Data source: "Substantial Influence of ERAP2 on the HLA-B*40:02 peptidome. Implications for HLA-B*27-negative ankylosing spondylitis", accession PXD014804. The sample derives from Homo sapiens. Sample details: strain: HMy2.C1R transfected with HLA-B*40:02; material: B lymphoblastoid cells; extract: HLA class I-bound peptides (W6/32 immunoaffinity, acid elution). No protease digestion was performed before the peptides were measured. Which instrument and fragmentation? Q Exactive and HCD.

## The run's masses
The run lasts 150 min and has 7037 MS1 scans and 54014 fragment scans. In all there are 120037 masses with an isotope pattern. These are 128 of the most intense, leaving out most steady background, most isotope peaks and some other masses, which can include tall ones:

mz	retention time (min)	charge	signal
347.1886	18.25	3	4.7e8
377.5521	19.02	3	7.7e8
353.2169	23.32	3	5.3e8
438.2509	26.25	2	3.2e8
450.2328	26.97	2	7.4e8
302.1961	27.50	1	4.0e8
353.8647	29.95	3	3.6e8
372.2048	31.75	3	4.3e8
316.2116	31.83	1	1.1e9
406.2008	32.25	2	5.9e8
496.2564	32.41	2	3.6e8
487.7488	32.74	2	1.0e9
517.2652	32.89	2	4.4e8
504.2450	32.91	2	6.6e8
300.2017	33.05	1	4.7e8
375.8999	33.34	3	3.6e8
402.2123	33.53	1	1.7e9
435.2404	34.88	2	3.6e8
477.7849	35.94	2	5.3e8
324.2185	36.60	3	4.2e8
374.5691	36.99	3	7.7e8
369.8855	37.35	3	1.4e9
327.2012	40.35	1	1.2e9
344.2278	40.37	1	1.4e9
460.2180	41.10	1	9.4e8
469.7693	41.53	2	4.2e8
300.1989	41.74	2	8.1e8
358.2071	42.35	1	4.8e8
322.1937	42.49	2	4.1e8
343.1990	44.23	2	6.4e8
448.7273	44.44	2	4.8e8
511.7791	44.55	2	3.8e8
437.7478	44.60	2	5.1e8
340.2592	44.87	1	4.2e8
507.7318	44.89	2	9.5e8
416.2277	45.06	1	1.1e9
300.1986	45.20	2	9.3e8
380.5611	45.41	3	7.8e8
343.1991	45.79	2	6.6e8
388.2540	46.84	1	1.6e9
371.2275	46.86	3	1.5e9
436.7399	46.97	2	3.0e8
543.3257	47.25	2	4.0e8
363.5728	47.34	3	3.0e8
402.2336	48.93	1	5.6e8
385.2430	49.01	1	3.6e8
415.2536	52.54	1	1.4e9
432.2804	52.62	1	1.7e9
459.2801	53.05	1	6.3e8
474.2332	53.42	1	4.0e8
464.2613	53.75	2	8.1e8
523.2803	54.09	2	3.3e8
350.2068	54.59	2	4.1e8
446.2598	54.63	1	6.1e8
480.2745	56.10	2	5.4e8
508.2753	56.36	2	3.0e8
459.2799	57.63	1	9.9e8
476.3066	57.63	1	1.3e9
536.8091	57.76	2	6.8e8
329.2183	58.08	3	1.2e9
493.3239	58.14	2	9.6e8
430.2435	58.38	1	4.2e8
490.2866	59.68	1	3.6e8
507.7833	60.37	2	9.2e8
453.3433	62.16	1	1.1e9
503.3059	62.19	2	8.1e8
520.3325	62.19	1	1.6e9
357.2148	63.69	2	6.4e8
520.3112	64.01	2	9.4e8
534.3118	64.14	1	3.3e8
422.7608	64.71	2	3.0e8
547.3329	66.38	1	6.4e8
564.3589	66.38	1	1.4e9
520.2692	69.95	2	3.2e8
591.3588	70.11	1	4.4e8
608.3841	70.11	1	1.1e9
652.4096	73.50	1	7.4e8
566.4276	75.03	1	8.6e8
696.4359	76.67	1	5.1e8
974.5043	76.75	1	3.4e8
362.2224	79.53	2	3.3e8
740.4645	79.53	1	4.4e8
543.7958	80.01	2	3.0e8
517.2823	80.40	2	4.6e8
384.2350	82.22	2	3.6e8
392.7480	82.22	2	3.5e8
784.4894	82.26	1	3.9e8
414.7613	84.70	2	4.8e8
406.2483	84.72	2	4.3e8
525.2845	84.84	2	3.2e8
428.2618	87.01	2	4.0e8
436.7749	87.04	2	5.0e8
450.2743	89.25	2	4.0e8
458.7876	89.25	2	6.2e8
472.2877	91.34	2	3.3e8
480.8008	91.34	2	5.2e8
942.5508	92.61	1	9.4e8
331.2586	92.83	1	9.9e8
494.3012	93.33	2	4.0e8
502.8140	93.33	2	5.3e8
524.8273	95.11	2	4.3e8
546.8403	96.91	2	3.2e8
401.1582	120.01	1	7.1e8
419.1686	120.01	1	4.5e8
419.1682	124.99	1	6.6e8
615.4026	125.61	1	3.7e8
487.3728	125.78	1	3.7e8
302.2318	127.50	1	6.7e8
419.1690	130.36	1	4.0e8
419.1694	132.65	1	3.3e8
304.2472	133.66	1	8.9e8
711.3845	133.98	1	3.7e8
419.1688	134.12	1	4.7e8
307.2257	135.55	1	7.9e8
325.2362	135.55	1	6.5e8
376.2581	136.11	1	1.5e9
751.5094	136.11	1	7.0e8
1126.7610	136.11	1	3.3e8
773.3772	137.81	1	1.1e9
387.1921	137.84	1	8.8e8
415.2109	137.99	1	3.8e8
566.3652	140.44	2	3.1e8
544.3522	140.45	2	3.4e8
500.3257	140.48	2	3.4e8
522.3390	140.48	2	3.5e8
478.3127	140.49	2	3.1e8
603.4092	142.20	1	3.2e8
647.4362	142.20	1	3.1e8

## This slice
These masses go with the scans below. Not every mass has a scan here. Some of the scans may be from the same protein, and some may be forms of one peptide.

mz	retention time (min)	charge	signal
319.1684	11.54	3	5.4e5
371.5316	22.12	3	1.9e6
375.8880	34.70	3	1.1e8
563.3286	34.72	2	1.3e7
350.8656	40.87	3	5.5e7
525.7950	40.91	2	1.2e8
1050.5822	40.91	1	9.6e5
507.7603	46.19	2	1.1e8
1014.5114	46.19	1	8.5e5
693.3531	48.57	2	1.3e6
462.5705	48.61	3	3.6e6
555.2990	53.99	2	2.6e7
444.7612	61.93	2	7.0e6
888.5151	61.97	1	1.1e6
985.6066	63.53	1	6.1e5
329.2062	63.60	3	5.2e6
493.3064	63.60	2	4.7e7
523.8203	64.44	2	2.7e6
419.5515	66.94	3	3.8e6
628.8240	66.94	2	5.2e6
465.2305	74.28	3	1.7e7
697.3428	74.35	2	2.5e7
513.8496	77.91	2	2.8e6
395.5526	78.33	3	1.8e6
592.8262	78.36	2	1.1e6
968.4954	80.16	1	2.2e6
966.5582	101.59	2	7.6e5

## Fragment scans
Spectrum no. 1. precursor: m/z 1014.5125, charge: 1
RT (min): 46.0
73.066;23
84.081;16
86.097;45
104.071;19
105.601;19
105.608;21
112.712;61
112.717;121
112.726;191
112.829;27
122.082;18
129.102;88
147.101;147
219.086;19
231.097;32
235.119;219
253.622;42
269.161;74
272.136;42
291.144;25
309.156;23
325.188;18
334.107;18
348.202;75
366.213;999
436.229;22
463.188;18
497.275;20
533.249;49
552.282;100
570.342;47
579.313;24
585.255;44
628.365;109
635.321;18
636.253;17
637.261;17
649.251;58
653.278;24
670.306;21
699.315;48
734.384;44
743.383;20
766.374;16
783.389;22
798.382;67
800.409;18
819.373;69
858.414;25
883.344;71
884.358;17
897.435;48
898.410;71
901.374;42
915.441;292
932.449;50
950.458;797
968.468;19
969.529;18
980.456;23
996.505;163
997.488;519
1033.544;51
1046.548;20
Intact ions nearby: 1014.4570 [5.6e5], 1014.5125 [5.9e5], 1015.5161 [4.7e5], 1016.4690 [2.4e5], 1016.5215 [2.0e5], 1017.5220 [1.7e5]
Explained peaks: 743.383 [y6+], 858.414 [y7+ +D], 272.136 [b2+ +RD], 533.249 [b4+ +FN], 670.306 [b5+ +H], 783.389 [b6+ +I], 897.435 [b7+ +N], 653.278 [b5-NH3+], 996.505 [prec-H2O+], 997.488 [prec-NH3+], 86.097 [L/I immonium]
Potential peptides: {"RDFNHINV": "high, 99%"}
Further peaks fit a co-eluting peptide: SEVM(ox)GEPHL/1 at m/z 1014.46, with 269.161 [y2+], 366.213 [y3+], 463.188 [b4+], 552.282 [y5+], 649.251 [b6+], 699.315 [y6+], 798.382 [y7+]

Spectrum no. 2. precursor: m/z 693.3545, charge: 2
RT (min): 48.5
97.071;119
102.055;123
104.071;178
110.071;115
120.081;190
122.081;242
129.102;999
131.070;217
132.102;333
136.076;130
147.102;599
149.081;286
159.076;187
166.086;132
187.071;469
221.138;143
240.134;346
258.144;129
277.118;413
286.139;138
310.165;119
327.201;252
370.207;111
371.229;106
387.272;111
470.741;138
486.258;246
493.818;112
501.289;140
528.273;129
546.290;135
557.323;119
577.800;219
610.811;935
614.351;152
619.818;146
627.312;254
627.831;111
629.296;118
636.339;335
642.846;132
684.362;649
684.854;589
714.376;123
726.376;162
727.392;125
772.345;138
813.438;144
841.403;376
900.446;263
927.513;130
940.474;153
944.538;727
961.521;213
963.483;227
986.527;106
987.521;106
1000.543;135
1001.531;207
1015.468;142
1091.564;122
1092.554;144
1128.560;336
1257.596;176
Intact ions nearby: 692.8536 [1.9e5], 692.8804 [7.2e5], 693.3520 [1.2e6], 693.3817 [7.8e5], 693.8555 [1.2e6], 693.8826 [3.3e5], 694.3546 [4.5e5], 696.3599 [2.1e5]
Explained peaks: 166.086 [y1+ +F], 772.345 [y6+], 900.446 [y7+ +K], 1015.468 [y8+ +D], 1128.560 [y9+ +I], 1257.596 [y10+ +E], 629.296 [y10++], 258.144 [b2+ +KE], 371.229 [b3+ +I], 486.258 [b4+ +D], 614.351 [b5+ +K], 1091.564 [b9+], 546.290 [b9++], 610.811 [b10++ +E], 277.118 [y2-H2O+], 240.134 [b2-H2O+], 102.055 [E immonium], 120.081 [F immonium]
Potential peptides: {"KEIDKKSDFEF": "high, 99%"}

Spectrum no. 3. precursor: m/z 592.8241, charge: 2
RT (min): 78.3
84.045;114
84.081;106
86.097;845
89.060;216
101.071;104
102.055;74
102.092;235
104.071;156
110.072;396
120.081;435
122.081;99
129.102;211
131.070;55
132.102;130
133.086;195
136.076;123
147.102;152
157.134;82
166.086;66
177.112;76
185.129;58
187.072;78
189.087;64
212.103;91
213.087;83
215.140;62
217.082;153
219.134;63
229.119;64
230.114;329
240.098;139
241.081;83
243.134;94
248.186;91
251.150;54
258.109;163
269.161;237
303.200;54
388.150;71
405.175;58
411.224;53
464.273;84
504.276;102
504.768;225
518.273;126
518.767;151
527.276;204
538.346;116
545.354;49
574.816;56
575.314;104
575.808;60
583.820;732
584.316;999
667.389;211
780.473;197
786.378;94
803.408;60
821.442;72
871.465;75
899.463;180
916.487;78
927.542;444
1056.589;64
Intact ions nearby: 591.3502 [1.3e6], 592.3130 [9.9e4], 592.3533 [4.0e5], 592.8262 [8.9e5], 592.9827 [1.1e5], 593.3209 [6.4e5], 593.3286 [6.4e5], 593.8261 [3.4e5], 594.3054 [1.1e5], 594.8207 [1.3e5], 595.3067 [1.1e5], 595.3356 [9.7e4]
Explained peaks: 132.102 [y1+ +L], 269.161 [y2+ +H], 538.346 [y4+ +RI], 667.389 [y5+ +E], 780.473 [y6+ +L], 927.542 [y7+ +F], 464.273 [y7++], 1056.589 [y8+ +E], 258.109 [b2+ +QE], 405.175 [b3+ +F], 803.408 [b6+ +LER], 916.487 [b7+ +I], 527.276 [b8++ +H], 251.150 [y2-H2O+], 240.098 [b2-H2O+], 241.081 [b2-NH3+], 388.150 [b3-NH3+], 786.378 [b6-NH3+], 899.463 [b7-NH3+], 518.273 [b8-H2O++], 518.767 [b8-NH3++], 101.071 [a1+], 230.114 [a2+], 583.820 [prec-H2O++], 584.316 [prec-NH3++], 215.140 [internal LE-CO], 243.134 [internal LE], 84.045 [E-H2O immonium], 86.097 [L/I immonium], 102.055 [E immonium], 110.072 [H immonium], 120.081 [F immonium]
Potential peptides: {"QEFLERIHL": "high, 99%"}

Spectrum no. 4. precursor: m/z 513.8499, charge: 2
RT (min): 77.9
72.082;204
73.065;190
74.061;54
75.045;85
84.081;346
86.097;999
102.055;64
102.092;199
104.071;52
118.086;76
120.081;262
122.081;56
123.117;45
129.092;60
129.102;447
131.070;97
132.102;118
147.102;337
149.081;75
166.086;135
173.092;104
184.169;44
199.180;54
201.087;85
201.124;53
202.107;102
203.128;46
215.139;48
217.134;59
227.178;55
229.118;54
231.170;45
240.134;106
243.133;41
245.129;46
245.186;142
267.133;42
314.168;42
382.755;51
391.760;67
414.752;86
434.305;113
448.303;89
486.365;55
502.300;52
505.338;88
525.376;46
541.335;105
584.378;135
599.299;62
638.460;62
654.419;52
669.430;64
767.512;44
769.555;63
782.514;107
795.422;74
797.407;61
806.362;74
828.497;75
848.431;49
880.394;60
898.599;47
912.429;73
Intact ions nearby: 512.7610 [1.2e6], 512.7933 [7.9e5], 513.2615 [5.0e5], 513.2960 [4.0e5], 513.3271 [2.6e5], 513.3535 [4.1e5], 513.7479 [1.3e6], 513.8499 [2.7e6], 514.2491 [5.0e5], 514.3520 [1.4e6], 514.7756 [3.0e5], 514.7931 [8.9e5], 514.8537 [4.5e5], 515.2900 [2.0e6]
Explained peaks: 132.102 [y1+ +L], 245.186 [y2+ +I], 486.365 [y4+ +IK], 769.555 [y7+ +IVA], 898.599 [y8+ +E], 541.335 [b5+], 654.419 [b6+ +I], 782.514 [b7+ +K], 391.760 [b7++], 448.303 [b8++ +I], 227.178 [y2-H2O+], 240.134 [b2-H2O+], 382.755 [b7-H2O++], 505.338 [prec-NH3++], 72.082 [V immonium], 84.081 [K-NH3 immonium], 86.097 [L/I immonium], 102.055 [E immonium]
Potential peptides: {"KEIVAIKIL": "medium, 80%", "KEALVKLLL": "very low, 10%"}

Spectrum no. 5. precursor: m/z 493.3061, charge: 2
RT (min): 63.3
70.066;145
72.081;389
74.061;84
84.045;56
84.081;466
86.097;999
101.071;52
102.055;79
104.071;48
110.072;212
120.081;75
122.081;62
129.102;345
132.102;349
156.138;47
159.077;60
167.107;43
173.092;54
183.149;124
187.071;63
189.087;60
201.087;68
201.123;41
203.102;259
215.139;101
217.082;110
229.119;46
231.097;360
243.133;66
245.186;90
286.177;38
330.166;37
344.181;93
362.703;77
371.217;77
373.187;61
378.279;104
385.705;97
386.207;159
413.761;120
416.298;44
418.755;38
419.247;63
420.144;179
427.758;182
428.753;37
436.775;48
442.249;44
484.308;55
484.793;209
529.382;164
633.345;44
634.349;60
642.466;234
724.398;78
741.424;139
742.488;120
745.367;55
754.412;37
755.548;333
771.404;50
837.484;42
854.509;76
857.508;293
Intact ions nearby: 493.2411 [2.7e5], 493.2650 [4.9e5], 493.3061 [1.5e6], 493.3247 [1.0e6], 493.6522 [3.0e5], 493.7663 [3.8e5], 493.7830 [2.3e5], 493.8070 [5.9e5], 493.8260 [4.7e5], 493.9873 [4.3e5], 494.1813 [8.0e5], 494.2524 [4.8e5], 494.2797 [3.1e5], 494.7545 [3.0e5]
Explained peaks: 132.102 [y1+ +L], 245.186 [y2+ +L], 742.488 [y6+], 857.508 [y7+ +D], 741.424 [b6+], 371.217 [b6++], 854.509 [b7+ +L], 427.758 [b7++], 724.398 [b6-NH3+], 362.703 [b6-NH3++], 837.484 [b7-NH3+], 418.755 [b7-H2O++], 419.247 [b7-NH3++], 484.793 [prec-NH3++], 72.081 [V immonium], 84.045 [E-H2O immonium], 84.081 [K-NH3 immonium], 86.097 [L/I immonium], 102.055 [E immonium]
Potential peptides: {"KDLRVELL": "fairly high, 90%"}

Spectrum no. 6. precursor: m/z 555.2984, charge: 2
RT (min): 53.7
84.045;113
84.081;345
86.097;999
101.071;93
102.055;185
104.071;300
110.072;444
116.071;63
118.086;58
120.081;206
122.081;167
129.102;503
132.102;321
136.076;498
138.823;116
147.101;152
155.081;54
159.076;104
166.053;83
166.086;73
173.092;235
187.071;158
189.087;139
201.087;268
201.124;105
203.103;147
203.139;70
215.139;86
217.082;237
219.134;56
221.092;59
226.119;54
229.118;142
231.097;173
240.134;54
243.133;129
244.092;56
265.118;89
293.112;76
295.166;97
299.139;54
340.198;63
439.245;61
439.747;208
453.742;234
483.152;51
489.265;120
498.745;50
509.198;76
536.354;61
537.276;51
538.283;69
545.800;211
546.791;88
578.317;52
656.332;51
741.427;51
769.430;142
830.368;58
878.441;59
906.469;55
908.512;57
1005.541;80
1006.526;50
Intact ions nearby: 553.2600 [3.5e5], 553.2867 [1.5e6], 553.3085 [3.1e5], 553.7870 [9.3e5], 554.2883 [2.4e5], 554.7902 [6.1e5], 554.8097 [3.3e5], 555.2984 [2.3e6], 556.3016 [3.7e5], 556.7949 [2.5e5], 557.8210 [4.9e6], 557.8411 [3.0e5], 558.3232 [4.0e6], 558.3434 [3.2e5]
Explained peaks: none
Potential peptides: no confident match

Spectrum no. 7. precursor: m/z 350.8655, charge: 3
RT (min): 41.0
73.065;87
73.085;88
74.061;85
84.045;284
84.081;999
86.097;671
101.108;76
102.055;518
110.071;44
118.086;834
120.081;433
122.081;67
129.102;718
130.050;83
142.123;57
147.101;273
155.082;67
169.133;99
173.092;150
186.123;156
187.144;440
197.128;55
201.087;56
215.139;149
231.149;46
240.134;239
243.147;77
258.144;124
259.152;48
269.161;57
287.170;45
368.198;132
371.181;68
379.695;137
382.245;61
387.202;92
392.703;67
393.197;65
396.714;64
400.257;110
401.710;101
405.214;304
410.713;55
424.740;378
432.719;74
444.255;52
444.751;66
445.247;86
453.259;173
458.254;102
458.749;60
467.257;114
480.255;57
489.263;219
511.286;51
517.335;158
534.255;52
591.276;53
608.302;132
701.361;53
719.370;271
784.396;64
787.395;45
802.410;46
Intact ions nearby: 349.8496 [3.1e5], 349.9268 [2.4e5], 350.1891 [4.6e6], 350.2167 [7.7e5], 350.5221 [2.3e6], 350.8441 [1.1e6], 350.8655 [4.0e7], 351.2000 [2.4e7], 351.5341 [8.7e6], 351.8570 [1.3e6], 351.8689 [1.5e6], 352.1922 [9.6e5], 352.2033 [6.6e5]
Explained peaks: 118.086 [y1+ +V], 517.335 [y5+], 258.144 [b2+ +KE], 405.214 [b3+ +F], 534.255 [b4+ +E], 591.276 [b5+ +G], 719.370 [b6+ +K], 410.713 [b7++ +T], 467.257 [b8++ +L], 240.134 [b2-H2O+], 387.202 [b3-H2O+], 701.361 [b6-H2O+], 802.410 [b7-H2O+], 401.710 [b7-H2O++], 458.254 [b8-H2O++], 101.108 [a1+], 269.161 [internal GKT-H2O], 287.170 [internal GKT], 400.257 [internal GKTL], 74.061 [T immonium], 84.045 [E-H2O immonium], 84.081 [K-NH3 immonium], 86.097 [L/I immonium], 102.055 [E immonium], 120.081 [F immonium]
Potential peptides: {"KEFEGKTLV": "high, 99%"}

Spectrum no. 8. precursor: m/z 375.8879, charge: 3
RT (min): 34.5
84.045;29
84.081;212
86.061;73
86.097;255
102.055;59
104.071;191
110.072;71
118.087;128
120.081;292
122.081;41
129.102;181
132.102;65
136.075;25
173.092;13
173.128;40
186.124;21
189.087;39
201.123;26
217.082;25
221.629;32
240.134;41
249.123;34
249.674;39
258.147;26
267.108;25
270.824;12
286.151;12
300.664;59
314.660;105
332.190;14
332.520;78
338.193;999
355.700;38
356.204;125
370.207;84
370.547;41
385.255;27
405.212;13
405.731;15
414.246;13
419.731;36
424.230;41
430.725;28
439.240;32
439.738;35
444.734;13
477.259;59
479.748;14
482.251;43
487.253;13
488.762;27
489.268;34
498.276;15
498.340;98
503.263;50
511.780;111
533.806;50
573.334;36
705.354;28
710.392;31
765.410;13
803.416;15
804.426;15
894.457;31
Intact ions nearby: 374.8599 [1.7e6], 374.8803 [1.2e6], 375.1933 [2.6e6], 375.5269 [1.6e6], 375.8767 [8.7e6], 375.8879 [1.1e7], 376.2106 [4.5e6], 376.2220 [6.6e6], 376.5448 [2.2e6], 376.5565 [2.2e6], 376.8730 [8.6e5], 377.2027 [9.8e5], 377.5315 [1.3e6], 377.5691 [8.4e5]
Explained peaks: 132.102 [y1+ +L], 498.340 [y4+ +PIR], 249.674 [y4++], 286.151 [b2+ +RE], 221.629 [b3++ +R], 314.660 [b5++ +GE], 419.731 [b7++ +PI], 482.251 [b4-NH3+], 489.268 [b8-NH3++], 84.045 [E-H2O immonium], 86.097 [L/I immonium], 102.055 [E immonium]
Potential peptides: {"RERGEPIRL": "high, 99%"}

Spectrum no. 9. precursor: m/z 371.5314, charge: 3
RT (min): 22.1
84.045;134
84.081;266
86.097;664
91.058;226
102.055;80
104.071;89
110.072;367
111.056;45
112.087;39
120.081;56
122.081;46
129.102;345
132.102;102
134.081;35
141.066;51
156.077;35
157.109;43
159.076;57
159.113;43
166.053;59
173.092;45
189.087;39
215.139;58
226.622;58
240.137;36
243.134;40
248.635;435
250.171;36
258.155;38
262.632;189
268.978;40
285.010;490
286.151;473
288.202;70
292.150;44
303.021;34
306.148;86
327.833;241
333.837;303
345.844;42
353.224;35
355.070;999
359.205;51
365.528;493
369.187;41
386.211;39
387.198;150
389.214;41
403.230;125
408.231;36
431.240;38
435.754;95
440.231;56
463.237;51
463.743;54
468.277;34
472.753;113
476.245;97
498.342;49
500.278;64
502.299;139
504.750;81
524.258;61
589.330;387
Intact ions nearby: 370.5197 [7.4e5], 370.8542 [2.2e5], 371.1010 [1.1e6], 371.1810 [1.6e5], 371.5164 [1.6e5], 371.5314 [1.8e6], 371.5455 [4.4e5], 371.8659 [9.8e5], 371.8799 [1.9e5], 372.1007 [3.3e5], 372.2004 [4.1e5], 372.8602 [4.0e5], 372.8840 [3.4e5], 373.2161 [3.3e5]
Explained peaks: 132.102 [y1+ +L], 288.202 [y2+ +R], 403.230 [y3+ +D], 502.299 [y4+ +V], 589.330 [y5+ +S], 286.151 [b2+ +RE], 387.198 [b3+ +T], 524.258 [b4+ +H], 262.632 [b4++], 306.148 [b5++ +S], 369.187 [b3-H2O+], 258.155 [a2+], 359.205 [a3+], 365.528 [prec-H2O+++], 84.045 [E-H2O immonium], 86.097 [L/I immonium], 102.055 [E immonium], 110.072 [H immonium], 112.087 [R-NH3 immonium]
Potential peptides: {"RETHSVDRL": "high, 99%"}

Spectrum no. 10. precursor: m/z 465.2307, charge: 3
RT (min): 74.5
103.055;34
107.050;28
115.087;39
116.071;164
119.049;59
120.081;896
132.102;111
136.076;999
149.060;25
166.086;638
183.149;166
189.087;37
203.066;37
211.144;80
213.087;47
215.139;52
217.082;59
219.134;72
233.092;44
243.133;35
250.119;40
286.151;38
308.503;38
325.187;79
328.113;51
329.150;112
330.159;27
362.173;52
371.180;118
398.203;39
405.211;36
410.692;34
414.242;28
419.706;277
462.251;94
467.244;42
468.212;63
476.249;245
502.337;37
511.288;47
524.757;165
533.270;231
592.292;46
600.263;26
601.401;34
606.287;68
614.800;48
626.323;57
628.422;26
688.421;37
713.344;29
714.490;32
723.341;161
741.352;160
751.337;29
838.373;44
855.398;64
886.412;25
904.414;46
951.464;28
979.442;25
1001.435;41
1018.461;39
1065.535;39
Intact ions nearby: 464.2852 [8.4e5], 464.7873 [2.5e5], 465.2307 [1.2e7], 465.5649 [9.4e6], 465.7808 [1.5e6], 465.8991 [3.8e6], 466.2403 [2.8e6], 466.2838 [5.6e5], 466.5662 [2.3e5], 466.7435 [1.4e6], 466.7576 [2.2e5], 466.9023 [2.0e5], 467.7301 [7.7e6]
Explained peaks: 166.086 [y1+ +F], 329.150 [y2+ +Y], 286.151 [b2+ +RE], 414.242 [b3+ +K], 626.323 [b5+ +PD], 741.352 [b6+ +D], 371.180 [b6++], 419.706 [b7++ +P], 476.249 [b8++ +L], 1065.535 [b9+ +N], 533.270 [b9++], 614.800 [b10++ +Y], 751.337 [y6-NH3+], 723.341 [b6-H2O+], 362.173 [b6-H2O++], 467.244 [b8-H2O++], 524.757 [b9-NH3++], 606.287 [b10-NH3++], 183.149 [internal PL-CO], 211.144 [internal PL], 213.087 [internal PD], 325.187 [internal PLN], 328.113 [internal PDD], 120.081 [F immonium], 136.076 [Y immonium]
Potential peptides: {"REKPDDPLNYF": "high, 99%"}

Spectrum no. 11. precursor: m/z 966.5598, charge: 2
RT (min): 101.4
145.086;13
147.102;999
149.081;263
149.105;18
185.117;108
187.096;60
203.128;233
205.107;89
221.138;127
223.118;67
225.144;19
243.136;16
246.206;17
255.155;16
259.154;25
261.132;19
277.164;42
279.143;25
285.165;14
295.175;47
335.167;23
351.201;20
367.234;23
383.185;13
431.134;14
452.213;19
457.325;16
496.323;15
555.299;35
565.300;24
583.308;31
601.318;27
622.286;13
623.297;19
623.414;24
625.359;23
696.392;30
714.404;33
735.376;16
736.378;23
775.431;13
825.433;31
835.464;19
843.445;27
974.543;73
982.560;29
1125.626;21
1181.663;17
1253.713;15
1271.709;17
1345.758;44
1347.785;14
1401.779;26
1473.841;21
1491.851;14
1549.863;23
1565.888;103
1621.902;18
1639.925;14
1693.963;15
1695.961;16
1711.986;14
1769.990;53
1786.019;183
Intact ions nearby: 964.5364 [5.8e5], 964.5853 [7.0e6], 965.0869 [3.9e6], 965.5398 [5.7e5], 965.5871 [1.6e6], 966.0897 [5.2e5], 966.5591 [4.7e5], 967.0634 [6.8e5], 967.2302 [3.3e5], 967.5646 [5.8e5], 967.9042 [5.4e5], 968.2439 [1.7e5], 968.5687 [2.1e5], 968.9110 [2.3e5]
Explained peaks: none
Potential peptides: no reliable match

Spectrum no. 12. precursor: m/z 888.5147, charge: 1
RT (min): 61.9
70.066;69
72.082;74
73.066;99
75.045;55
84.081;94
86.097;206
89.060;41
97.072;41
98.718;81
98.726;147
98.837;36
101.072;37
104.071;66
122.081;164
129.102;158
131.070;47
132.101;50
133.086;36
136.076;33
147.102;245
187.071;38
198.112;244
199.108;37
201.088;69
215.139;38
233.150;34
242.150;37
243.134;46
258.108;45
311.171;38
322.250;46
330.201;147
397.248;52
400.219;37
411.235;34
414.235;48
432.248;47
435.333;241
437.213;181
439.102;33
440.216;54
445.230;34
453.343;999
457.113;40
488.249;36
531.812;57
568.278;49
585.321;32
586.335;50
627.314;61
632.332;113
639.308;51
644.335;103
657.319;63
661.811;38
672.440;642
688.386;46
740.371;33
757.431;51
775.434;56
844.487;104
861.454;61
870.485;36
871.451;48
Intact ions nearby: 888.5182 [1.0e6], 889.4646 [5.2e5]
Explained peaks: 132.101 [y1+ +L], 672.440 [y6+], 644.335 [b6+], 757.431 [b7+ +I], 627.314 [b6-NH3+], 86.097 [L/I immonium]
Potential peptides: {"TDISARIL": "fairly high, 90%"}

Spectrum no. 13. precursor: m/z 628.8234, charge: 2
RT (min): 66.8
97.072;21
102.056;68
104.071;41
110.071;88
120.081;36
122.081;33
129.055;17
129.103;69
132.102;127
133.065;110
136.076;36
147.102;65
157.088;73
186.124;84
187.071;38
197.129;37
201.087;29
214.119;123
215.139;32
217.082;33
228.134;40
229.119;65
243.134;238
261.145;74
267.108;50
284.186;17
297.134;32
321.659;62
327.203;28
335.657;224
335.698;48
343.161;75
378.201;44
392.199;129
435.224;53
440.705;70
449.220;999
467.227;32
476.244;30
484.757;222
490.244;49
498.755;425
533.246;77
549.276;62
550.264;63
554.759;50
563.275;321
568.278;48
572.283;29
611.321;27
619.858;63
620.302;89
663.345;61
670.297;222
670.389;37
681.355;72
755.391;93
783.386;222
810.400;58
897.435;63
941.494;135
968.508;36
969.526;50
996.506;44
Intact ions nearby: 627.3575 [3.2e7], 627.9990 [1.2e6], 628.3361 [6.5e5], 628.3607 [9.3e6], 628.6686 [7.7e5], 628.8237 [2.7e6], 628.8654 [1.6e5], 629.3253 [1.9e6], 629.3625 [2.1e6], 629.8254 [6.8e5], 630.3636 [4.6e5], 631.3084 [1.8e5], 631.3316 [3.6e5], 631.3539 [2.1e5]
Relative to scan 1, this peptide measures about 242.13 Da heavier. Shared peaks include scan 1's b4+, b6+ and b7+.
Explained peaks: 132.102 [y1+ +L], 261.145 [y2+ +E], 533.246 [b4+], 335.657 [b5++ +H], 783.386 [b6+ +I], 392.199 [b6++], 897.435 [b7+ +N], 449.220 [b7++], 996.506 [b8+ +V], 498.755 [b8++], 563.275 [b9++ +E], 243.134 [y2-H2O+], 440.705 [b7-NH3++], 490.244 [b8-NH3++], 554.759 [b9-NH3++], 755.391 [a6+], 968.508 [a8+], 186.124 [internal NV-CO], 214.119 [internal NV], 228.134 [internal IN], 229.119 [internal VE], 327.203 [internal INV], 343.161 [internal NVE], 102.056 [E immonium], 110.071 [H immonium], 120.081 [F immonium]
Potential peptides: {"RDFNHINVEL": "high, 99%"}

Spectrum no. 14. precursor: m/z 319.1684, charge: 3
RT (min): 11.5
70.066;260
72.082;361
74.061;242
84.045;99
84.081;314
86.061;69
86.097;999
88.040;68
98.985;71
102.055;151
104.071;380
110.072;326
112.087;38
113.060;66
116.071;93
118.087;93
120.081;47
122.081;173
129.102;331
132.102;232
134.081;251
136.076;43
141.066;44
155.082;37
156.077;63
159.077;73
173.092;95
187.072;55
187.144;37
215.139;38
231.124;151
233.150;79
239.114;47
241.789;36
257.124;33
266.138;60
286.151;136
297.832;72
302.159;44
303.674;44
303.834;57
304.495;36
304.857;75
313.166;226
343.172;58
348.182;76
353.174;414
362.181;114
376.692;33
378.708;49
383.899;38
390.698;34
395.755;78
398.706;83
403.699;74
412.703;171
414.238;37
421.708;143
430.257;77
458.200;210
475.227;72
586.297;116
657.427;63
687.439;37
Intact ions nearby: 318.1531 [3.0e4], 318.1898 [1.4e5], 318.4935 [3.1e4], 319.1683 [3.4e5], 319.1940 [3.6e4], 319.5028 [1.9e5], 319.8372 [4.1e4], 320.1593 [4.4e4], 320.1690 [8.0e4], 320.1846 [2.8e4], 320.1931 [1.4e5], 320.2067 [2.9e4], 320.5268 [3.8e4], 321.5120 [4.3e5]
Explained peaks: 132.102 [y1+ +L], 233.150 [y2+ +T], 286.151 [b2+ +RE], 343.172 [b3+ +G], 458.200 [b4+ +D], 586.297 [b5+ +K], 362.181 [b6++ +H], 412.703 [b7++ +T], 215.139 [y2-H2O+], 353.174 [b6-H2O++], 403.699 [b7-H2O++], 313.166 [prec-H2O+++], 74.061 [T immonium], 84.045 [E-H2O immonium], 84.081 [K-NH3 immonium], 86.097 [L/I immonium], 88.040 [D immonium], 102.055 [E immonium], 110.072 [H immonium], 112.087 [R-NH3 immonium]
Potential peptides: {"REGDKHTL": "fairly high, 90%"}

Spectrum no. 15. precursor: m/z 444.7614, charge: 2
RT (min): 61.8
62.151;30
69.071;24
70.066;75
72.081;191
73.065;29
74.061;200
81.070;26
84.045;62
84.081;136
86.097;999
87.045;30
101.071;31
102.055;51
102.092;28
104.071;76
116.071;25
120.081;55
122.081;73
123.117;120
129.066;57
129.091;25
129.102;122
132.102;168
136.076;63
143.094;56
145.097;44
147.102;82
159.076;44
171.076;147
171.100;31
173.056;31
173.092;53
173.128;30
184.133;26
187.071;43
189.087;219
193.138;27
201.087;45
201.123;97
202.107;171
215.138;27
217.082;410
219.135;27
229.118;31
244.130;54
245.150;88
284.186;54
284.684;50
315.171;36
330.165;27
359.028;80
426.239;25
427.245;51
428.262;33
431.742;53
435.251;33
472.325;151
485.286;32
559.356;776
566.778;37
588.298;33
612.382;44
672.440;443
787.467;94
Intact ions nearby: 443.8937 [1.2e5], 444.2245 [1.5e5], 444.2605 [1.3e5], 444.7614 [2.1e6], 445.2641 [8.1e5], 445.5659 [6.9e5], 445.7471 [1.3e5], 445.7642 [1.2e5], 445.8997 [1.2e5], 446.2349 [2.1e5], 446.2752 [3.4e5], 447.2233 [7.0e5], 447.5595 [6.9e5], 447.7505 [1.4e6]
Explained peaks: 132.102 [y1+ +L], 472.325 [y4+ +ARI], 559.356 [y5+ +S], 672.440 [y6+ +I], 787.467 [y7+ +D], 217.082 [b2+ +TD], 330.165 [b3+ +I], 74.061 [a1+], 189.087 [a2+], 159.076 [internal SA], 173.128 [internal IS-CO], 201.123 [internal IS], 229.118 [internal DI], 428.262 [internal ISAR], 86.097 [L/I immonium]
Potential peptides: {"TDISARIL": "fairly high, 95%"}

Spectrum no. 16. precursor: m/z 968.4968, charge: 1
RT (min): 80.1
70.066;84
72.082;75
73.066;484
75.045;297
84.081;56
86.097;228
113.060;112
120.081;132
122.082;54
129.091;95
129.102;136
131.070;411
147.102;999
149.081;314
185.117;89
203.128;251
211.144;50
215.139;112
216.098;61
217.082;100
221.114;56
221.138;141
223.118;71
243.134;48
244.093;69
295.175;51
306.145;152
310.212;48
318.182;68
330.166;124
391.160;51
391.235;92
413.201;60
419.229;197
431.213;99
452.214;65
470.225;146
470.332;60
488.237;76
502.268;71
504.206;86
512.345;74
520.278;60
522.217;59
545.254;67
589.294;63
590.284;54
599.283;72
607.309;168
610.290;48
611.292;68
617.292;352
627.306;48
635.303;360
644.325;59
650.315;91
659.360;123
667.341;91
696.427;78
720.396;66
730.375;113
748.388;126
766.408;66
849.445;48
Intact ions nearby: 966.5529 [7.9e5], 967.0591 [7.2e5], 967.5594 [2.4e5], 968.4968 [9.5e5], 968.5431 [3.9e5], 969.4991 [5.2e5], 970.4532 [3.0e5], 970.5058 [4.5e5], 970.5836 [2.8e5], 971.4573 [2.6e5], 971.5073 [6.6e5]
Explained peaks: 221.114 [y2+ +TT], 217.082 [b2+ +SE], 330.166 [b3+ +L], 431.213 [b4+ +T], 488.237 [b5+ +G], 635.303 [b6+ +F], 748.388 [b7+ +I], 520.278 [y5-H2O+], 413.201 [b4-H2O+], 470.225 [b5-H2O+], 617.292 [b6-H2O+], 730.375 [b7-H2O+], 607.309 [a6+], 720.396 [a7+], 306.145 [internal TGF], 318.182 [internal GFI], 419.229 [internal LTGF], 86.097 [L/I immonium], 120.081 [F immonium]
Potential peptides: {"SELTGFITT": "high, 99%"}

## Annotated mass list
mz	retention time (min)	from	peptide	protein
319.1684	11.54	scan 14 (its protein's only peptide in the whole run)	REGDKHTL	S100A6 (rests on one peptide)
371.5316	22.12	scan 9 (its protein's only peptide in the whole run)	RETHSVDRL	LARP4B (rests on one peptide)
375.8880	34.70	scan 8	RERGEPIRL	PRPF18
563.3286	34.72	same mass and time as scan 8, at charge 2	RERGEPIRL	PRPF18
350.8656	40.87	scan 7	KEFEGKTLV	HSP90AA1 (or a close relative)
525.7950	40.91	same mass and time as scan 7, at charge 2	KEFEGKTLV	HSP90AA1 (or a close relative)
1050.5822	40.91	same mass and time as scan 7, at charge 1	KEFEGKTLV	HSP90AA1 (or a close relative)
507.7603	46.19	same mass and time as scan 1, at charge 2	RDFNHINV	RPL9
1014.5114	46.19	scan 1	RDFNHINV	RPL9
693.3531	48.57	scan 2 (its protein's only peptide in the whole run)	KEIDKKSDFEF	KIF4A (or a close relative) (rests on one peptide)
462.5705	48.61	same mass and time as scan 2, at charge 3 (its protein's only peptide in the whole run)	KEIDKKSDFEF	KIF4A (or a close relative) (rests on one peptide)
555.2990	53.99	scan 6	unlabelled	-
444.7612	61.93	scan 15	TDISARIL	DDB1
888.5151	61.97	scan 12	TDISARIL	DDB1
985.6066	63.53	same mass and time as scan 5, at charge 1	KDLRVELL	DDB1
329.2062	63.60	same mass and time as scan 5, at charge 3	KDLRVELL	DDB1
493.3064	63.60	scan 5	KDLRVELL	DDB1
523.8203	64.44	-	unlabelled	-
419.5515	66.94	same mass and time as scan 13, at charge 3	RDFNHINVEL	RPL9
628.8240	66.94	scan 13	RDFNHINVEL	RPL9
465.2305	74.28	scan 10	REKPDDPLNYF	NDUFA11
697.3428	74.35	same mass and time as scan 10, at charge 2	REKPDDPLNYF	NDUFA11
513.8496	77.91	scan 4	KEIVAIKIL (uncertain)	HIPK1, if the peptide is right
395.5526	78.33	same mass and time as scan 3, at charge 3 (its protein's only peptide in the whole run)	QEFLERIHL	SAMSN1 (rests on one peptide)
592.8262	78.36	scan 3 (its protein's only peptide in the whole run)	QEFLERIHL	SAMSN1 (rests on one peptide)
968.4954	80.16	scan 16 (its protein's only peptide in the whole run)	SELTGFITT	ERGIC1 (rests on one peptide)
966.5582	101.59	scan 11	unlabelled	-

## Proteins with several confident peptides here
- Scans 1 and 13: 2 peptides of Large ribosomal subunit protein uL6 (RPL9, P32969). These scans cover residues 36-45 of its 192 residues.
- Scans 5, 12 and 15: 2 peptides of DNA damage-binding protein 1 (DDB1, Q16531). These scans cover residues 298-305 and 562-569 of its 1140 residues.